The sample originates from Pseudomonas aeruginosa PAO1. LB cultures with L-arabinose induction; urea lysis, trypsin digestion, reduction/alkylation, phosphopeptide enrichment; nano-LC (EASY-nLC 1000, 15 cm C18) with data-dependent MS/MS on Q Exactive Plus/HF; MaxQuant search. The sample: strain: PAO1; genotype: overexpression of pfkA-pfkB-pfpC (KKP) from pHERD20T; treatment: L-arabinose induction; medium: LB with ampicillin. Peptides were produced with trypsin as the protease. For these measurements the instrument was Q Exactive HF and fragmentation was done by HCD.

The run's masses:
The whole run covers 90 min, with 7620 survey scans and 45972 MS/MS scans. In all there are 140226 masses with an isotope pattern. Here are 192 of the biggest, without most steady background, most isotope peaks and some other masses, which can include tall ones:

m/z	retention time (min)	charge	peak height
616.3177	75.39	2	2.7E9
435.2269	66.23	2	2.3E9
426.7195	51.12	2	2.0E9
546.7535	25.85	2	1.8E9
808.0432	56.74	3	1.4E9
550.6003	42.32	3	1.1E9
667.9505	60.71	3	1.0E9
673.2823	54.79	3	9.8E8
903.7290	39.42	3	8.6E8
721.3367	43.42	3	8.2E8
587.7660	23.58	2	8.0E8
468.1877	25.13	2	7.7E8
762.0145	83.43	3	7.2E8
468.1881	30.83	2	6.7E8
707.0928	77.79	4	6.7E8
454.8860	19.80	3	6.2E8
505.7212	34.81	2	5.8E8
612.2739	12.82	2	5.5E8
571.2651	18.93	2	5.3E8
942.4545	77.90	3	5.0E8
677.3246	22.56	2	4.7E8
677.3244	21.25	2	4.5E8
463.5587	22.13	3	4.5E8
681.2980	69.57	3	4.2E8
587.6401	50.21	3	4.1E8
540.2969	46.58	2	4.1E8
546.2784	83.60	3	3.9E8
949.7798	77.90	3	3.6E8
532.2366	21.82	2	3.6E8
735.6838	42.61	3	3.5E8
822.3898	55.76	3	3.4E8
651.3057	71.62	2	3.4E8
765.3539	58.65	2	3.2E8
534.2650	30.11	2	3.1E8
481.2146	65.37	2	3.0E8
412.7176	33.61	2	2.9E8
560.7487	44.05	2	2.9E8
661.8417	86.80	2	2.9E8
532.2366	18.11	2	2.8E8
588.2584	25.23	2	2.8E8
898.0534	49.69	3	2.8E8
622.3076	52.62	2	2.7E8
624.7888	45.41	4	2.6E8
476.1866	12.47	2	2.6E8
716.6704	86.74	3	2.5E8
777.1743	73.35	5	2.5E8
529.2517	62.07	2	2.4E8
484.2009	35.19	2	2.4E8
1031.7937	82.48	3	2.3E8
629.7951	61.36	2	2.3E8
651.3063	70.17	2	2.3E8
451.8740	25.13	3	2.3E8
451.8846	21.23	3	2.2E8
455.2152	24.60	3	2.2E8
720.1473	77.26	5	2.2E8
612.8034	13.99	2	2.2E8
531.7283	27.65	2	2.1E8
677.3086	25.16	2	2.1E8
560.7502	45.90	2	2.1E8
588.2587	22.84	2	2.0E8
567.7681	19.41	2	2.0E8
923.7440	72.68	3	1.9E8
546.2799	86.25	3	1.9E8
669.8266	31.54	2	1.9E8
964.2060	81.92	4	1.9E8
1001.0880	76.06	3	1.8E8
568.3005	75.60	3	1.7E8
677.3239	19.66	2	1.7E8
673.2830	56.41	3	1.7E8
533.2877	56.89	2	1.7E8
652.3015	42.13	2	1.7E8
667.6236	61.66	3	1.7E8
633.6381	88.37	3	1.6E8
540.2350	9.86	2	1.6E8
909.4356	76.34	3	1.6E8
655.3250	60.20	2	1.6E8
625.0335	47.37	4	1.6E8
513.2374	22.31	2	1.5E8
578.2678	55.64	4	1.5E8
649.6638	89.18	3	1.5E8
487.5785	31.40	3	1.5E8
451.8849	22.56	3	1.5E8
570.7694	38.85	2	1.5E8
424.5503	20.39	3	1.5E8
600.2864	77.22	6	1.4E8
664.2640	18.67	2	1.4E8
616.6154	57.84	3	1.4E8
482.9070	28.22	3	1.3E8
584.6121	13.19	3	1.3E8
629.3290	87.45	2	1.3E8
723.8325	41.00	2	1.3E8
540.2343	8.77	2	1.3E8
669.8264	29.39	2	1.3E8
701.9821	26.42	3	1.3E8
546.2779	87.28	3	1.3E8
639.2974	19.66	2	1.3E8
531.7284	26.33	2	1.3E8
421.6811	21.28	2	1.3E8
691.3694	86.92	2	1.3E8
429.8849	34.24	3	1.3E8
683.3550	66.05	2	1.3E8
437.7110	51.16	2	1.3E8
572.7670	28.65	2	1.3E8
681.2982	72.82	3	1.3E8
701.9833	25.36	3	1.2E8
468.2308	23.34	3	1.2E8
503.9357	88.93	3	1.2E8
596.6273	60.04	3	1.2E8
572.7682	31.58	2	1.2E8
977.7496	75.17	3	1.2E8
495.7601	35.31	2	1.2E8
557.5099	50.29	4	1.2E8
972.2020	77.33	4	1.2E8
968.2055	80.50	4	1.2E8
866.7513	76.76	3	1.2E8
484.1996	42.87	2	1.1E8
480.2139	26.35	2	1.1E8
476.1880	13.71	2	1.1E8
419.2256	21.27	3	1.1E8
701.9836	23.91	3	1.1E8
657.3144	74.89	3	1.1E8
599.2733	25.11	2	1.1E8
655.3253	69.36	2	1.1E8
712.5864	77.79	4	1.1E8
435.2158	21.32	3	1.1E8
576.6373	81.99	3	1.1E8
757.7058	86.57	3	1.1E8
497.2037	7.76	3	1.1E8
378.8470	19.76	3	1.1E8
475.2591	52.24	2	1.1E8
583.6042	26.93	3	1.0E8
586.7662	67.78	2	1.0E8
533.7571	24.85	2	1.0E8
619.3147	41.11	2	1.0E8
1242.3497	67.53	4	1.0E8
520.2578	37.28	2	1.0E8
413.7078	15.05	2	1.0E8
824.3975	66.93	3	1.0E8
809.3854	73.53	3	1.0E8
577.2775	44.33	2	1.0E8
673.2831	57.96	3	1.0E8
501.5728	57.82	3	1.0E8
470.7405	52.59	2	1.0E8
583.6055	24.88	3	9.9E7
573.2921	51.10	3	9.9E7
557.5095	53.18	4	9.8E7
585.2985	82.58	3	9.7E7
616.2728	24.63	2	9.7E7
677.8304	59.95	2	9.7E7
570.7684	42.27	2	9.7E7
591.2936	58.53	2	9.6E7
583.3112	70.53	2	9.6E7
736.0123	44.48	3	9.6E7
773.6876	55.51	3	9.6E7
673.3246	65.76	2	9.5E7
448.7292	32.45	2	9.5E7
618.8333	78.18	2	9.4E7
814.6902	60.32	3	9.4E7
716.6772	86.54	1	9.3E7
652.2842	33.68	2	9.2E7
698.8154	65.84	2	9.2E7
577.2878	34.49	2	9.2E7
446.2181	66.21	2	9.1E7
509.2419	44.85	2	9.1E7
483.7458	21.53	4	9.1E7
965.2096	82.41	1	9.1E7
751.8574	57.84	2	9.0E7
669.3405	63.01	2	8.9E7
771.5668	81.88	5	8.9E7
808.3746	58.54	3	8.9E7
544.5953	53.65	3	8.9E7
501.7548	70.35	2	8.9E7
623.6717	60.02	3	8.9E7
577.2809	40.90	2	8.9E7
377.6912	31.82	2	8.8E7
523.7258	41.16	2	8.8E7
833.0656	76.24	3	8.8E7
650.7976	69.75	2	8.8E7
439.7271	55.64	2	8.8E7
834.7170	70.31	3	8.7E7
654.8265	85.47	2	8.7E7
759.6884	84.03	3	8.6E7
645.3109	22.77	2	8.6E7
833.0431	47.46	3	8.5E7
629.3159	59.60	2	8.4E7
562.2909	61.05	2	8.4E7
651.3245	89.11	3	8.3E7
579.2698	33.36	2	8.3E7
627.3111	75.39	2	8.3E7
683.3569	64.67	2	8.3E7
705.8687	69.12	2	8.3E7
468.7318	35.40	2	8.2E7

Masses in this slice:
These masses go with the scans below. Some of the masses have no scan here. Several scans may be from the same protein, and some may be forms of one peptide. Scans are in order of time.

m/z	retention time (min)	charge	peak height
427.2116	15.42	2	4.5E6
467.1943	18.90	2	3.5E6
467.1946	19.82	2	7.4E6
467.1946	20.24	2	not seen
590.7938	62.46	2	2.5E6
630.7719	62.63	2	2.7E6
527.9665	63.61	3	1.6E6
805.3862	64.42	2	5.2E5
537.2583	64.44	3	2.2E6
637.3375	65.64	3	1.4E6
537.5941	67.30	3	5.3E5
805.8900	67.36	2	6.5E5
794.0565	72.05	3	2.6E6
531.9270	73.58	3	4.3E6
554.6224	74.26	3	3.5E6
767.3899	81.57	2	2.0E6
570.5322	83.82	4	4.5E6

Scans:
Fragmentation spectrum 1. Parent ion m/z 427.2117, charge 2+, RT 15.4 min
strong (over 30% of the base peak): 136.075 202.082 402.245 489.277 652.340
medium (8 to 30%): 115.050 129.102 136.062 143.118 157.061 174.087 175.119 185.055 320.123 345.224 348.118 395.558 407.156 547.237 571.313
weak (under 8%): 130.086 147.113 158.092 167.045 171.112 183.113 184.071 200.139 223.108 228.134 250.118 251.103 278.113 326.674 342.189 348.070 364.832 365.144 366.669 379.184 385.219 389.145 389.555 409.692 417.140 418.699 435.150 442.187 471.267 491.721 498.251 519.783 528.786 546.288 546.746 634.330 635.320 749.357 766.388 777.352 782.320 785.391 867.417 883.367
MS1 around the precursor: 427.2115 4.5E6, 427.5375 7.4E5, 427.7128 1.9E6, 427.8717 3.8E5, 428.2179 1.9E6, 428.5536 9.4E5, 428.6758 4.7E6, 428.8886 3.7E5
Likeliest peptide: SNYSGGIR
Confidence in the match: very high, 98%
Close rivals: n/a
From: Putative 2C-like protein phosphatase (PA4673.14, C6JW52)
Fragment annotation: internal-GG (115.05); immonium Y (136.08); internal-GI-CO (143.12); y1-NH3 (158.09); internal-GI (171.11); a2 (174.09); y1 (175.12); b2-H2O (184.07); b2-NH3 (185.06); b2 (202.08); internal-YS-CO (223.11); internal-GGI (228.13); internal-NY-CO (250.12); internal-YS (251.10); internal-NY (278.11); y6^2+ (326.67); y3 (345.22); b3-NH3 (348.12); b3 (365.14); y4-NH3 (385.22); y4 (402.25); precursor-NH3^2+ (418.70); b4-NH3 (435.15); y5-H2O (471.27); y5 (489.28); y6-H2O (634.33); y6 (652.34); y7-NH3 (749.36); y7 (766.39)

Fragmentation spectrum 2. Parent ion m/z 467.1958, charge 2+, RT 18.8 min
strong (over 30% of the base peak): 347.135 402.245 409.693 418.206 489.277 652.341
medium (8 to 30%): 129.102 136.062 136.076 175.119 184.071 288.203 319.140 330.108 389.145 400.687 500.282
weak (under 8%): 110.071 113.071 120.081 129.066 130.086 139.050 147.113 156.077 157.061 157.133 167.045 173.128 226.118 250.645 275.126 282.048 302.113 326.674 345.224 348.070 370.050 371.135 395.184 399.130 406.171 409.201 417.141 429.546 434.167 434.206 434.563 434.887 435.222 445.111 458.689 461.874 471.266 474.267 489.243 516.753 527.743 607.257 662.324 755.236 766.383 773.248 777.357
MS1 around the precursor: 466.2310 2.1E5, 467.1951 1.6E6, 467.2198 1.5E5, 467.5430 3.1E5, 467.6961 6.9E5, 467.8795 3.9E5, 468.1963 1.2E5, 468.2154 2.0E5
Against scan 1, this peptide measures about 79.97 Da heavier. The peaks in common include that scan's y1, y3, y4, y5, y6, y6^2+ and y7. Moved by the same mass: scan 1's b2 to 282.05, b3 to 445.11.
Likeliest peptide: S(+79.97)NYSGGIR
Confidence in the match: very high, 99%
Close rivals: n/a
From: Putative 2C-like protein phosphatase (PA4673.14, C6JW52)
Fragment annotation: immonium Y (136.08); y1 (175.12); b2-H3PO4 (184.07); b2 (282.05); y2 (288.20); y6^2+ (326.67); y3 (345.22); b3-H3PO4 (347.14); y4 (402.25); precursor-H3PO4^2+ (418.21); b4-H3PO4 (434.17); b3 (445.11); y5-H2O (471.27); y5 (489.28); y6 (652.34); y7 (766.38)

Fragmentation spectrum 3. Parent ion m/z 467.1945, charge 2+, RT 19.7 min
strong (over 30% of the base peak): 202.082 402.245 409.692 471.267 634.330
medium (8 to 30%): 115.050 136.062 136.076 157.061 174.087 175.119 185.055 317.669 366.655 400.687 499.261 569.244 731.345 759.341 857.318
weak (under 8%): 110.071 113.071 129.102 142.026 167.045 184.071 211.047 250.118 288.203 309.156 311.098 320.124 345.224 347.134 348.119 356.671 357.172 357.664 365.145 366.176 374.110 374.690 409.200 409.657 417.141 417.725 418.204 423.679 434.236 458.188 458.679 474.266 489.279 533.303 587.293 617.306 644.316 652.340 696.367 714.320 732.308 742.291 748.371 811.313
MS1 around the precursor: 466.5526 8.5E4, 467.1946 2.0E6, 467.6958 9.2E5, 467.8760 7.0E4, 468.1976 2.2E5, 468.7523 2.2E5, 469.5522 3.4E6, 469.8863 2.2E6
The same precursor as scan 2. A modification may sit on another residue here, which would move the fragments between the two sites. The peaks in common include scan 2's y1, y2, y3 and y4.
Likeliest peptide: SNYS(+79.97)GGIR
Confidence in the match: very high, 99%
Close rivals: n/a
From: Putative 2C-like protein phosphatase (PA4673.14, C6JW52)
Fragment annotation: internal-GG (115.05); immonium Y (136.08); a2 (174.09); y1 (175.12); b2-H2O (184.07); b2-NH3 (185.06); b2 (202.08); y2 (288.20); y6-H3PO4^2+ (317.67); y3 (345.22); b3-H2O (347.13); b3-NH3 (348.12); b3 (365.15); y6^2+ (366.66); y7-H3PO4^2+ (374.69); y4 (402.25); precursor-H3PO4^2+ (418.20); y7^2+ (423.68); precursor-H2O^2+ (458.19); precursor-NH3^2+ (458.68); y5-H3PO4 (471.27); y5 (569.24); y6-H3PO4 (634.33); y6 (732.31); y7-H3PO4 (748.37)

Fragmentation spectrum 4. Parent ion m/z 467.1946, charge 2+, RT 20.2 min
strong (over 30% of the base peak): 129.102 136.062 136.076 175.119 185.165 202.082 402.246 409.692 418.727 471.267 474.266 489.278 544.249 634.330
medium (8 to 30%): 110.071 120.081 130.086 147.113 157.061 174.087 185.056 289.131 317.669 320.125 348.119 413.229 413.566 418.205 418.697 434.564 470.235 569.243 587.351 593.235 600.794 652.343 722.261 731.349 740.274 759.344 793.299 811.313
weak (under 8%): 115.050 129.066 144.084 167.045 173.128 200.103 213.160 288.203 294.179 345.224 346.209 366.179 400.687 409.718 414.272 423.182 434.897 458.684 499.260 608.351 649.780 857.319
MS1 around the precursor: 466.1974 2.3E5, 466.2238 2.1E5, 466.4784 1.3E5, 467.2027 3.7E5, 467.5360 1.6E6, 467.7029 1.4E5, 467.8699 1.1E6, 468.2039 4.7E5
The same precursor as scan 3. Shared peaks include scan 3's b2, y1, y2, y3, y4 and y5.
Likeliest peptide: SNYS(+79.97)GGIR
Confidence in the match: very high, 99%
Close rivals: n/a
From: Putative 2C-like protein phosphatase (PA4673.14, C6JW52)
Fragment annotation: immonium Y (136.08); a2 (174.09); y1 (175.12); b2-NH3 (185.06); b2 (202.08); y2 (288.20); y6-H3PO4^2+ (317.67); y3 (345.22); b3-NH3 (348.12); y4 (402.25); precursor-H3PO4^2+ (418.21); precursor-NH3^2+ (458.68); y5-H3PO4 (471.27); y5 (569.24); y6-H3PO4 (634.33)

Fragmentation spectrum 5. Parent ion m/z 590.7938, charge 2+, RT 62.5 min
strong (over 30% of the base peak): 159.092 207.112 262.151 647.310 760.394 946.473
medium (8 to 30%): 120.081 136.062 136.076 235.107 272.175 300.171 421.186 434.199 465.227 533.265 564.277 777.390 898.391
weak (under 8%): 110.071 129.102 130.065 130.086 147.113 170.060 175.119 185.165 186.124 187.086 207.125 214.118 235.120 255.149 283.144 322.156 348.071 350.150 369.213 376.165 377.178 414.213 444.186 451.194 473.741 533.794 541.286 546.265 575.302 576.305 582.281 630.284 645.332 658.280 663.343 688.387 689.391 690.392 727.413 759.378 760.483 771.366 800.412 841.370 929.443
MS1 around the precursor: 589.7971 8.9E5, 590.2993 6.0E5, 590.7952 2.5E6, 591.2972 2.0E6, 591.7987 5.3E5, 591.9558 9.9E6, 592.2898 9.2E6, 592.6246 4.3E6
Likeliest peptide: AYWINVGDSR
Confidence in the match: very high, 99%
Close rivals: n/a
From: Putative 2C-like protein phosphatase (PA4673.14, C6JW52)
Fragment annotation: immonium Y (136.08); immonium W (159.09); y1 (175.12); internal-NV-CO (186.12); a2 (207.11); internal-NV (214.12); b2 (235.11); y2 (262.15); internal-WI-CO (272.18); internal-WI (300.17); internal-YW-CO (322.16); internal-YW (350.15); y3 (377.18); internal-WIN (414.21); b3 (421.19); y4 (434.20); y8-NH3^2+ (465.23); y8^2+ (473.74); y5 (533.27); y9-H2O^2+ (546.27); precursor-NH3^2+ (582.28); y6-NH3 (630.28); y6 (647.31); y7 (760.39); y8-NH3 (929.44); y8 (946.47)

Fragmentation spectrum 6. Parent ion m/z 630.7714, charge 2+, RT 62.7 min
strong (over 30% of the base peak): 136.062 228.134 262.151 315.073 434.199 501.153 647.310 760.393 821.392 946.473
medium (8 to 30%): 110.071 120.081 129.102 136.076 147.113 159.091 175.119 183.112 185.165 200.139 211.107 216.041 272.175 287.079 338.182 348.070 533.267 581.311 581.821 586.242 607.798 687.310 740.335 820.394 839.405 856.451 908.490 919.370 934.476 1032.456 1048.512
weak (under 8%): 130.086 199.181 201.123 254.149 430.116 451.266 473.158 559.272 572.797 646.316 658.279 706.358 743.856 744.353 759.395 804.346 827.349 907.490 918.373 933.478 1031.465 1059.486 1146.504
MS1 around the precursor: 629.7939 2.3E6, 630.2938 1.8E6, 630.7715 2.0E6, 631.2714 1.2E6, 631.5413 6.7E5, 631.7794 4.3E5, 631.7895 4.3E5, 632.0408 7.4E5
Against scan 5, the neutral mass is about 79.96 Da heavier. Recurring here: that scan's y1, y2, y4, y5, y6, y7 and y8. Moved by the same mass: scan 5's b3 to 501.15.
Likeliest peptide: AY(+79.97)WINVGDSR
Confidence in the match: very high, 99%
Close rivals: n/a
From: Putative 2C-like protein phosphatase (PA4673.14, C6JW52)
Fragment annotation: immonium Y (136.08); immonium W (159.09); y1 (175.12); internal-IN-CO (200.14); immonium Y(ph) (216.04); internal-IN (228.13); y2 (262.15); a2 (287.08); b2 (315.07); internal-Y(+79.97)W (430.12); y4 (434.20); a3 (473.16); b3 (501.15); y5 (533.27); y6 (647.31); y7 (760.39); b6 (827.35); y8 (946.47)

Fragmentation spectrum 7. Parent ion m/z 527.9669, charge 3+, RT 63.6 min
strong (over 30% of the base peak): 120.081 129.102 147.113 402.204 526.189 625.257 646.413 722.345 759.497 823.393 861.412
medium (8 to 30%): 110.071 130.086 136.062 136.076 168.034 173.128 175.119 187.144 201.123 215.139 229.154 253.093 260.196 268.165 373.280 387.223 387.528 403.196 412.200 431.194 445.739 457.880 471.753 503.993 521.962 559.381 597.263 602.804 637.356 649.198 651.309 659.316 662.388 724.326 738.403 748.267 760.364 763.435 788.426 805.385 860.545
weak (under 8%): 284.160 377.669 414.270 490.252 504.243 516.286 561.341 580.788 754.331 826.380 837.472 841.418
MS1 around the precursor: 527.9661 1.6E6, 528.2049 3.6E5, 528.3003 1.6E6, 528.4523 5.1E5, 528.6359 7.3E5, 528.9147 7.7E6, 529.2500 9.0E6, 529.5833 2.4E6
Likeliest peptide: KYSGTGGATLSSVLLK
Confidence in the match: very high, 99%
Close rivals: n/a
From: Putative 2C-like protein phosphatase (PA4673.14, C6JW52)
Fragment annotation: y1-H2O (129.10); y1-NH3 (130.09); immonium Y (136.08); y1 (147.11); y3^2+ (187.14); y2 (260.20); y3 (373.28); internal-LSSV (387.22); b9-H2O^2+ (403.20); b9^2+ (412.20); precursor-H2O^3+ (521.96); y5 (559.38); y14-NH3^2+ (637.36); y6 (646.41); b7 (651.31); b8 (722.35); y7 (759.50); b9-H2O (805.39); b9 (823.39); y8 (860.55)

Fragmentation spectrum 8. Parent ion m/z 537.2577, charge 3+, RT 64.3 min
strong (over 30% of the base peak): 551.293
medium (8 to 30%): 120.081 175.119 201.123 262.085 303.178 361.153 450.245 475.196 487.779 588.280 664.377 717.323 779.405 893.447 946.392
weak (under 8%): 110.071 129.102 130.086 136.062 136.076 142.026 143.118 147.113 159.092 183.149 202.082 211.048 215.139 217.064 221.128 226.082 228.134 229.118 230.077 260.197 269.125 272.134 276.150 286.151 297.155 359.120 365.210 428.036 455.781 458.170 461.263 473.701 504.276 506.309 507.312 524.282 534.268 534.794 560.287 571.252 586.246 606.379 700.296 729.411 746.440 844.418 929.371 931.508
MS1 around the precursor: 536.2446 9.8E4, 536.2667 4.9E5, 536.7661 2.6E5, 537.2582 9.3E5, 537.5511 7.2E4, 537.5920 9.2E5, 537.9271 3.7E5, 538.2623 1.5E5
Likeliest peptide: M(+15.99)NVNLENDITFQR
Confidence in the match: very high, 99%
Close rivals: n/a
From: Putative 2C-like protein phosphatase (PA4673.14, C6JW52)
Fragment annotation: immonium F (120.08); y1 (175.12); internal-DI-CO (201.12); internal-ND-CO (202.08); internal-IT (215.14); internal-NL (228.13); internal-DI (229.12); internal-ND (230.08); b2 (262.09); y4^2+ (276.15); y2-NH3 (286.15); b3-CH4SO (297.16); y2 (303.18); internal-END (359.12); b3 (361.15); y3 (450.25); b4-NH3 (458.17); b4 (475.20); b5-CH4SO (524.28); y4-NH3 (534.27); y4 (551.29); a5 (560.29); b5-NH3 (571.25); b5 (588.28); y5 (664.38); b6-NH3 (700.30); b6 (717.32); y6 (779.41); y7 (893.45); b8-NH3 (929.37); b8 (946.39)

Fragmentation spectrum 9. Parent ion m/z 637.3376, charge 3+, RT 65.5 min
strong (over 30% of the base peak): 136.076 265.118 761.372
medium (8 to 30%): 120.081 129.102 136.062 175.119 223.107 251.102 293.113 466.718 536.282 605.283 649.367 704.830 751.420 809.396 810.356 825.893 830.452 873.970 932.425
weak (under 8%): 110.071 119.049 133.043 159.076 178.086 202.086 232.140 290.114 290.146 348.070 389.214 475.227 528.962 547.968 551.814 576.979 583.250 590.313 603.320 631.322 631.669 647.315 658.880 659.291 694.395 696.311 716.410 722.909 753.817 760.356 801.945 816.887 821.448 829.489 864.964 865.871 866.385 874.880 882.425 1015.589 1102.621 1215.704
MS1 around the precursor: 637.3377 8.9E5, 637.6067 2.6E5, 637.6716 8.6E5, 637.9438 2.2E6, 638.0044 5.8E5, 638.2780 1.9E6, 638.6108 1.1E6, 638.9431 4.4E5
Likeliest peptide: YSGTGGATLSSVLLKQDGR
Confidence in the match: very high, 99%
Close rivals: n/a
From: Putative 2C-like protein phosphatase (PA4673.14, C6JW52)
Fragment annotation: immonium Y (136.08); internal-GT (159.08); y1 (175.12); a2 (223.11); y2 (232.14); b2 (251.10); b3-H2O (290.11); y4 (475.23); y10^2+ (551.81); y5 (603.32); y12^2+ (658.88); y13^2+ (694.40); y6 (716.41); y14^2+ (722.91); y15^2+ (751.42); y16^2+ (801.95); y17-H2O^2+ (821.45); y7 (829.49); y17^2+ (830.45); y18-H2O^2+ (864.96); y18^2+ (873.97); y9 (1015.59); y10 (1102.62); y11 (1215.70)

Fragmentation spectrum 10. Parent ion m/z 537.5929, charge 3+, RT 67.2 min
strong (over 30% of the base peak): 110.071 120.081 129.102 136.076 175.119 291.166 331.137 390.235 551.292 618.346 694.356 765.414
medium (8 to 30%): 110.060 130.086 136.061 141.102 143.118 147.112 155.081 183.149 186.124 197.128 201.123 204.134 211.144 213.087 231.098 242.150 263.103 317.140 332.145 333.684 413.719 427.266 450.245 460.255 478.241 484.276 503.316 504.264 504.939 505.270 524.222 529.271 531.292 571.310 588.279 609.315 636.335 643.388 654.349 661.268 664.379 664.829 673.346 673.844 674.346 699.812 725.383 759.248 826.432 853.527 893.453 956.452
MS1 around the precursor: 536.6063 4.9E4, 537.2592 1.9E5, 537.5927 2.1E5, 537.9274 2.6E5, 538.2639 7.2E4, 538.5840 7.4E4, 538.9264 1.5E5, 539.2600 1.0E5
Likeliest peptide: M(+15.99)NVNLENDITFQR with an M+1 precursor
Confidence in the match: high, 95%
Close rivals: n/a
From: Putative 2C-like protein phosphatase (PA4673.14, C6JW52)
Fragment annotation: immonium F (120.08); y1 (175.12); y3 (450.25); y4 (551.29); b5 (588.28); y5 (664.38); y7 (893.45)

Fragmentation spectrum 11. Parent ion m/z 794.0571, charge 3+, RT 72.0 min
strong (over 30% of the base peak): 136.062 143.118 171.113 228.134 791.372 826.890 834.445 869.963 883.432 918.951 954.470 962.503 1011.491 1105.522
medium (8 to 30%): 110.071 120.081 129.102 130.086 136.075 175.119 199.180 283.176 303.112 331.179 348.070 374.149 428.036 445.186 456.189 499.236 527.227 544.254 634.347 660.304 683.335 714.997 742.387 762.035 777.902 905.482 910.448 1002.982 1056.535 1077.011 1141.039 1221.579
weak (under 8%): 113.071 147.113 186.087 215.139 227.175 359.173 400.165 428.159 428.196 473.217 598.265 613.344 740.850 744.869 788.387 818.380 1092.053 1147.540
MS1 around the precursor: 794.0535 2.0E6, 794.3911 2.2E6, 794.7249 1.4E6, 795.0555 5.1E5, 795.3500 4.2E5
Likeliest peptide: VAGMNAALATDVGIVRT(+79.97)QNQDR
Confidence in the match: very high, 99%
Close rivals: n/a
From: Putative 2C-like protein phosphatase (PA4673.14, C6JW52)
Fragment annotation: a2 (143.12); b2 (171.11); y1 (175.12); internal-NA (186.09); b3 (228.13); internal-GMN (303.11); a4 (331.18); b4 (359.17); internal-AGMN (374.15); b5-NH3 (456.19); b5 (473.22); b6-NH3 (527.23); b6 (544.25); b7-NH3 (598.27); y11-H3PO4^2+ (634.35); y5 (660.30); y11^2+ (683.34); y12^2+ (740.85); y13-H3PO4^2+ (742.39); y14-H3PO4^2+ (777.90); y13^2+ (791.37); y14-NH3^2+ (818.38); y14^2+ (826.89); y15-H3PO4^2+ (834.45); y16-H3PO4^2+ (869.96); y15^2+ (883.43); y17-H3PO4^2+ (905.48); y16^2+ (918.95); y17^2+ (954.47); y18-H3PO4^2+ (962.50); y18-NH3^2+ (1002.98); y18^2+ (1011.49); y20-H3PO4^2+ (1056.54); y19^2+ (1077.01); y21-H3PO4^2+ (1092.05); y20^2+ (1105.52); y21^2+ (1141.04)

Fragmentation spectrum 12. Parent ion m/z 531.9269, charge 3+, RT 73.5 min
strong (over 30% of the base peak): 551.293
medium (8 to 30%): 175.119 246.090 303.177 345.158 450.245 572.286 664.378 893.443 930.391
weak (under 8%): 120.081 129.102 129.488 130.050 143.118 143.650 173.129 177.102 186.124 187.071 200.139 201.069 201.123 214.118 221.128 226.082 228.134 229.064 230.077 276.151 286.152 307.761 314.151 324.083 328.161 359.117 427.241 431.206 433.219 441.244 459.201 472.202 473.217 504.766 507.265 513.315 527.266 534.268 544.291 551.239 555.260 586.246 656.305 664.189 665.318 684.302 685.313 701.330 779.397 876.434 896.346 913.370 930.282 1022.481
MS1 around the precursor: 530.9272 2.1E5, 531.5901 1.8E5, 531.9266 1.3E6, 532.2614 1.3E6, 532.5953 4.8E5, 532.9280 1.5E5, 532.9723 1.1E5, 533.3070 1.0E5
Against scan 8, this peptide measures about 15.99 Da lighter. Recurring here: scan 8's y1, y2, y3, y4, y4^2+, y5, y6 and y7. Moved by the same mass: scan 8's b2 to 246.09, b3 to 345.16, b4 to 459.20, b5 to 572.29, b6 to 701.33.
Likeliest peptide: MNVNLENDITFQR
Confidence in the match: very high, 99%
Close rivals: n/a
From: Putative 2C-like protein phosphatase (PA4673.14, C6JW52)
Fragment annotation: immonium F (120.08); y1 (175.12); internal-NV-CO (186.12); internal-NL-CO (200.14); internal-NV (214.12); internal-NL (228.13); b2-NH3 (229.06); internal-ND (230.08); b2 (246.09); y4^2+ (276.15); y2-NH3 (286.15); y2 (303.18); internal-NVN (328.16); b3 (345.16); internal-END (359.12); a4 (431.21); y3-NH3 (433.22); internal-NVNL (441.24); y3 (450.25); b4 (459.20); internal-LEND (472.20); y4-NH3 (534.27); a5 (544.29); y4 (551.29); b5-NH3 (555.26); b5 (572.29); y5 (664.38); b6-NH3 (684.30); b6 (701.33); y6 (779.40); y7 (893.44); b8-NH3 (913.37); b8 (930.39); y8 (1022.48)

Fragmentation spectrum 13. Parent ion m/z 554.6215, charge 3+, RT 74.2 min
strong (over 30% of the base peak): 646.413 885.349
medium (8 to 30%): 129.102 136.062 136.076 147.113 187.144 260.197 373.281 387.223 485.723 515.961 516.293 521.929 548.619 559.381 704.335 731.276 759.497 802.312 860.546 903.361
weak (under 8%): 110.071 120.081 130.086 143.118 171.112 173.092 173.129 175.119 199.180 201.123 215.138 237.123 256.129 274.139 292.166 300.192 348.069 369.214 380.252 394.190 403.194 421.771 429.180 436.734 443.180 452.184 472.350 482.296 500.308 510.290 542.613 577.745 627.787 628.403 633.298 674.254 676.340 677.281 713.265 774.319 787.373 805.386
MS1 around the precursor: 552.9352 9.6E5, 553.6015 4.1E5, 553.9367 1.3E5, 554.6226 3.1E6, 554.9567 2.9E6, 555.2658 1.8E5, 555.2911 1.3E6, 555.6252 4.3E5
Compared with scan 7, this peptide measures about 79.96 Da heavier. Recurring here: that scan's y1, y2, y3, y3^2+, y5, y6, y7 and y8. Moved by the same mass, divided by the ion's charge: scan 7's b7 to 731.28, b8 to 802.31, b9 to 903.36, b9^2+ to 452.18.
Likeliest peptide: KYS(+79.97)GTGGATLSSVLLK
Confidence in the match: low, 55%
Close rivals: KYSGT(+79.97)GGATLSSVLLK, low, 45%
From: Putative 2C-like protein phosphatase (PA4673.14, C6JW52)
Fragment annotation, taking the likeliest candidate: y1-H2O (129.10); y1-NH3 (130.09); immonium Y (136.08); y1 (147.11); internal-AT (173.09); internal-LS-CO (173.13); y3^2+ (187.14); internal-LS (201.12); internal-TL (215.14); internal-SSV-H2O (256.13); y2 (260.20); internal-SSV (274.14); b2 (292.17); internal-SVL (300.19); y3 (373.28); y7^2+ (380.25); internal-LSSV (387.22); b9-H3PO4^2+ (403.19); y8-H2O^2+ (421.77); b9-H2O^2+ (443.18); b9^2+ (452.18); y4 (472.35); precursor-H2O^3+ (548.62); y5 (559.38); y6-H2O (628.40); b7-H3PO4 (633.30); y6 (646.41); b6 (674.25); b8-H3PO4 (704.34); b7-H2O (713.27); b7 (731.28); y7 (759.50); a8 (774.32); b8 (802.31); b9-H3PO4 (805.39); y8 (860.55); b9-H2O (885.35); b9 (903.36)

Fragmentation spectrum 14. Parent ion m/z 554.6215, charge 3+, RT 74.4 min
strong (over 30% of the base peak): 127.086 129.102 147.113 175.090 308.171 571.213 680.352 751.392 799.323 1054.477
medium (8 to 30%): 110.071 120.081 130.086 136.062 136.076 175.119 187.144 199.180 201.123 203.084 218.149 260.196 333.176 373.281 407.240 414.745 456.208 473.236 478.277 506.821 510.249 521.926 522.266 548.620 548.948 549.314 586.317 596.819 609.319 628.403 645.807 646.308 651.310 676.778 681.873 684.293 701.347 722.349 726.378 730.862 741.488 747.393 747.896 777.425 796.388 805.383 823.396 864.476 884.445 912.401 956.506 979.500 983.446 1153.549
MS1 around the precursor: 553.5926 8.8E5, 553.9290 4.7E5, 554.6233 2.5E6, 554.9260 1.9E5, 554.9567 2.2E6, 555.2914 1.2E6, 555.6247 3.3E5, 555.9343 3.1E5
Relative to scan 7, the neutral mass is about 79.96 Da heavier. The peaks in common include that scan's b7, b8, b9, y1, y2, y3 and y3^2+. Shifted by that mass: scan 7's y6 to 726.38.
Likeliest peptide: KYSGTGGATLS(+79.97)SVLLK
Confidence in the match: moderate, 65%
Close rivals: KYSGTGGATLSS(+79.97)VLLK, very low, 25%
From: Putative 2C-like protein phosphatase (PA4673.14, C6JW52)
Fragment annotation, taking the likeliest candidate: y1-H2O (129.10); y1-NH3 (130.09); immonium Y (136.08); y1 (147.11); y3^2+ (187.14); y2 (260.20); y3 (373.28); precursor-H2O^3+ (548.62); precursor-NH3^3+ (548.95); y6-H3PO4 (628.40); b7 (651.31); b8 (722.35); y6 (726.38); y7-H3PO4 (741.49); b9-H2O (805.38); b9 (823.40)

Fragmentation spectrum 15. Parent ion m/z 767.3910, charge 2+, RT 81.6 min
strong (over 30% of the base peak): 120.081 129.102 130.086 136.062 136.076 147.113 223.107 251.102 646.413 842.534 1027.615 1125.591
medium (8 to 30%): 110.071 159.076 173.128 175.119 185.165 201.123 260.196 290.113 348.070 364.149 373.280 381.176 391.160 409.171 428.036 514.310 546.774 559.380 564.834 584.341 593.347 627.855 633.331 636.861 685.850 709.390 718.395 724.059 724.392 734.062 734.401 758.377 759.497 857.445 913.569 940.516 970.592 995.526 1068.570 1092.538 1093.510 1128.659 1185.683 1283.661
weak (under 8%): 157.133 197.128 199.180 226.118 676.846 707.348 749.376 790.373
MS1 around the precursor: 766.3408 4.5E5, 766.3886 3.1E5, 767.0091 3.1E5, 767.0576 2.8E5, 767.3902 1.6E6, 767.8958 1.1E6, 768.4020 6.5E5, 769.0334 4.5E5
Relative to scan 7, this peptide measures about 48.11 Da lighter. Recurring here: that scan's y1, y2, y3, y5, y6 and y7.
Likeliest peptide: YSGTGGAT(+79.97)LSSVLLK
Confidence in the match: high, 90%
Close rivals: n/a
From: Putative 2C-like protein phosphatase (PA4673.14, C6JW52)
Fragment annotation: y1-H2O (129.10); y1-NH3 (130.09); immonium Y (136.08); y1 (147.11); internal-GT (159.08); internal-LS-CO (173.13); internal-LS (201.12); a2 (223.11); b2 (251.10); y2 (260.20); b3-H2O (290.11); y3 (373.28); a4 (381.18); b4-H2O (391.16); b4 (409.17); y11-H3PO4^2+ (514.31); y5 (559.38); y12-H3PO4^2+ (564.83); y13-H3PO4^2+ (593.35); y13-H2O^2+ (633.33); y14-H3PO4^2+ (636.86); y6 (646.41); y14-H2O^2+ (676.85); y14^2+ (685.85); precursor-H3PO4^2+ (718.40); precursor-H2O^2+ (758.38); y7 (759.50); b9-H3PO4 (790.37); y8-H3PO4 (842.53); y9-H3PO4 (913.57); y8 (940.52); y10-H3PO4 (970.59); y11-H3PO4 (1027.62); y10 (1068.57); y11 (1125.59); y12-H3PO4 (1128.66); y13-H3PO4 (1185.68); y13 (1283.66)

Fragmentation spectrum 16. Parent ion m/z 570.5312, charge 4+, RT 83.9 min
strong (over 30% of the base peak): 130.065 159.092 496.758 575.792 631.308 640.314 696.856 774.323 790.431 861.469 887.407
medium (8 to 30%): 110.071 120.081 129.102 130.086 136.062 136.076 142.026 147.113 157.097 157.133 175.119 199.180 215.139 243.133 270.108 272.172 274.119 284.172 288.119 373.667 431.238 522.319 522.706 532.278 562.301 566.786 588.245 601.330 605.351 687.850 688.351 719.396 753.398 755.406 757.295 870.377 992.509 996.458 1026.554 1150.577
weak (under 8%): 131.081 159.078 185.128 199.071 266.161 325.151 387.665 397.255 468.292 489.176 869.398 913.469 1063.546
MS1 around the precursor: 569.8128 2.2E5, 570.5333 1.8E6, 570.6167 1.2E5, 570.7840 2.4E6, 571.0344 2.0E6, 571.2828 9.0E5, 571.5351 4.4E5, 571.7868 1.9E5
Likeliest peptide: VGMANDWLIESAMAANHALHK
Confidence in the match: very high, 99%
Close rivals: n/a
From: Putative 2C-like protein phosphatase (PA4673.14, C6JW52)
Fragment annotation: immonium H (110.07); a2 (129.10); y1-NH3 (130.09); internal-SA-CO (131.08); y1 (147.11); b2 (157.10); internal-AL-CO (157.13); internal-SA (159.08); immonium W (159.09); internal-AL (185.13); internal-IE-CO (215.14); internal-IE (243.13); y2-H2O (266.16); internal-ESA-H2O (270.11); y2 (284.17); internal-ESA (288.12); y3 (397.26); y8^2+ (431.24); y4 (468.29); y9^2+ (496.76); y10^2+ (532.28); y11-H2O^2+ (566.79); y11^2+ (575.79); b6 (588.25); y5 (605.35); y12-H2O^2+ (631.31); y12^2+ (640.31); y13-H2O^2+ (687.85); y13-H2O^2+ isotope (688.35); y13^2+ (696.86); y6 (719.40); y14^2+ (753.40); b7-NH3 (757.30); b7 (774.32); y7 (790.43); y8 (861.47); b8-H2O (869.40); b8-NH3 (870.38); b8 (887.41); y9 (992.51); y10 (1063.55); y11 (1150.58)

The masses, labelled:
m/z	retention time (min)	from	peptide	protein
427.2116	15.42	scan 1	SNYSGGIR	Putative 2C-like protein phosphatase (C6JW52)
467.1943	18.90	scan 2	S(+79.97)NYSGGIR	Putative 2C-like protein phosphatase (C6JW52)
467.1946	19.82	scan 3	SNYS(+79.97)GGIR	Putative 2C-like protein phosphatase (C6JW52)
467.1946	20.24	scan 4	SNYS(+79.97)GGIR	Putative 2C-like protein phosphatase (C6JW52)
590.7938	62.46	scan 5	AYWINVGDSR	Putative 2C-like protein phosphatase (C6JW52)
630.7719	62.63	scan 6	AY(+79.97)WINVGDSR	Putative 2C-like protein phosphatase (C6JW52)
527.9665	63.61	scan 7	KYSGTGGATLSSVLLK	Putative 2C-like protein phosphatase (C6JW52)
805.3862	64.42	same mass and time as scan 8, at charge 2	M(+15.99)NVNLENDITFQR	Putative 2C-like protein phosphatase (C6JW52)
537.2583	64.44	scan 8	M(+15.99)NVNLENDITFQR	Putative 2C-like protein phosphatase (C6JW52)
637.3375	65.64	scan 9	YSGTGGATLSSVLLKQDGR	Putative 2C-like protein phosphatase (C6JW52)
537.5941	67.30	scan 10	M(+15.99)NVNLENDITFQR with an M+1 precursor	Putative 2C-like protein phosphatase (C6JW52)
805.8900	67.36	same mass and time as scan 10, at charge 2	M(+15.99)NVNLENDITFQR with an M+1 precursor	Putative 2C-like protein phosphatase (C6JW52)
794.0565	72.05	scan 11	VAGMNAALATDVGIVRT(+79.97)QNQDR	Putative 2C-like protein phosphatase (C6JW52)
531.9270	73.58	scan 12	MNVNLENDITFQR	Putative 2C-like protein phosphatase (C6JW52)
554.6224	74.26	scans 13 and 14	KYSGTGGATLS(+79.97)SVLLK (site uncertain)	Putative 2C-like protein phosphatase (C6JW52)
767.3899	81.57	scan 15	YSGTGGAT(+79.97)LSSVLLK	Putative 2C-like protein phosphatase (C6JW52)
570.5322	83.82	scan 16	VGMANDWLIESAMAANHALHK	Putative 2C-like protein phosphatase (C6JW52)

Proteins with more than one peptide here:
- Scans 1, 2, 3, 4, 5, 6, 7, 8, 9, 10, 11, 12, 13, 14, 15 and 16: 8 peptides of Putative 2C-like protein phosphatase (PA4673.14, C6JW52). These scans cover residues 1-13, 21-28, 30-51 and 102-152 of its 365 residues.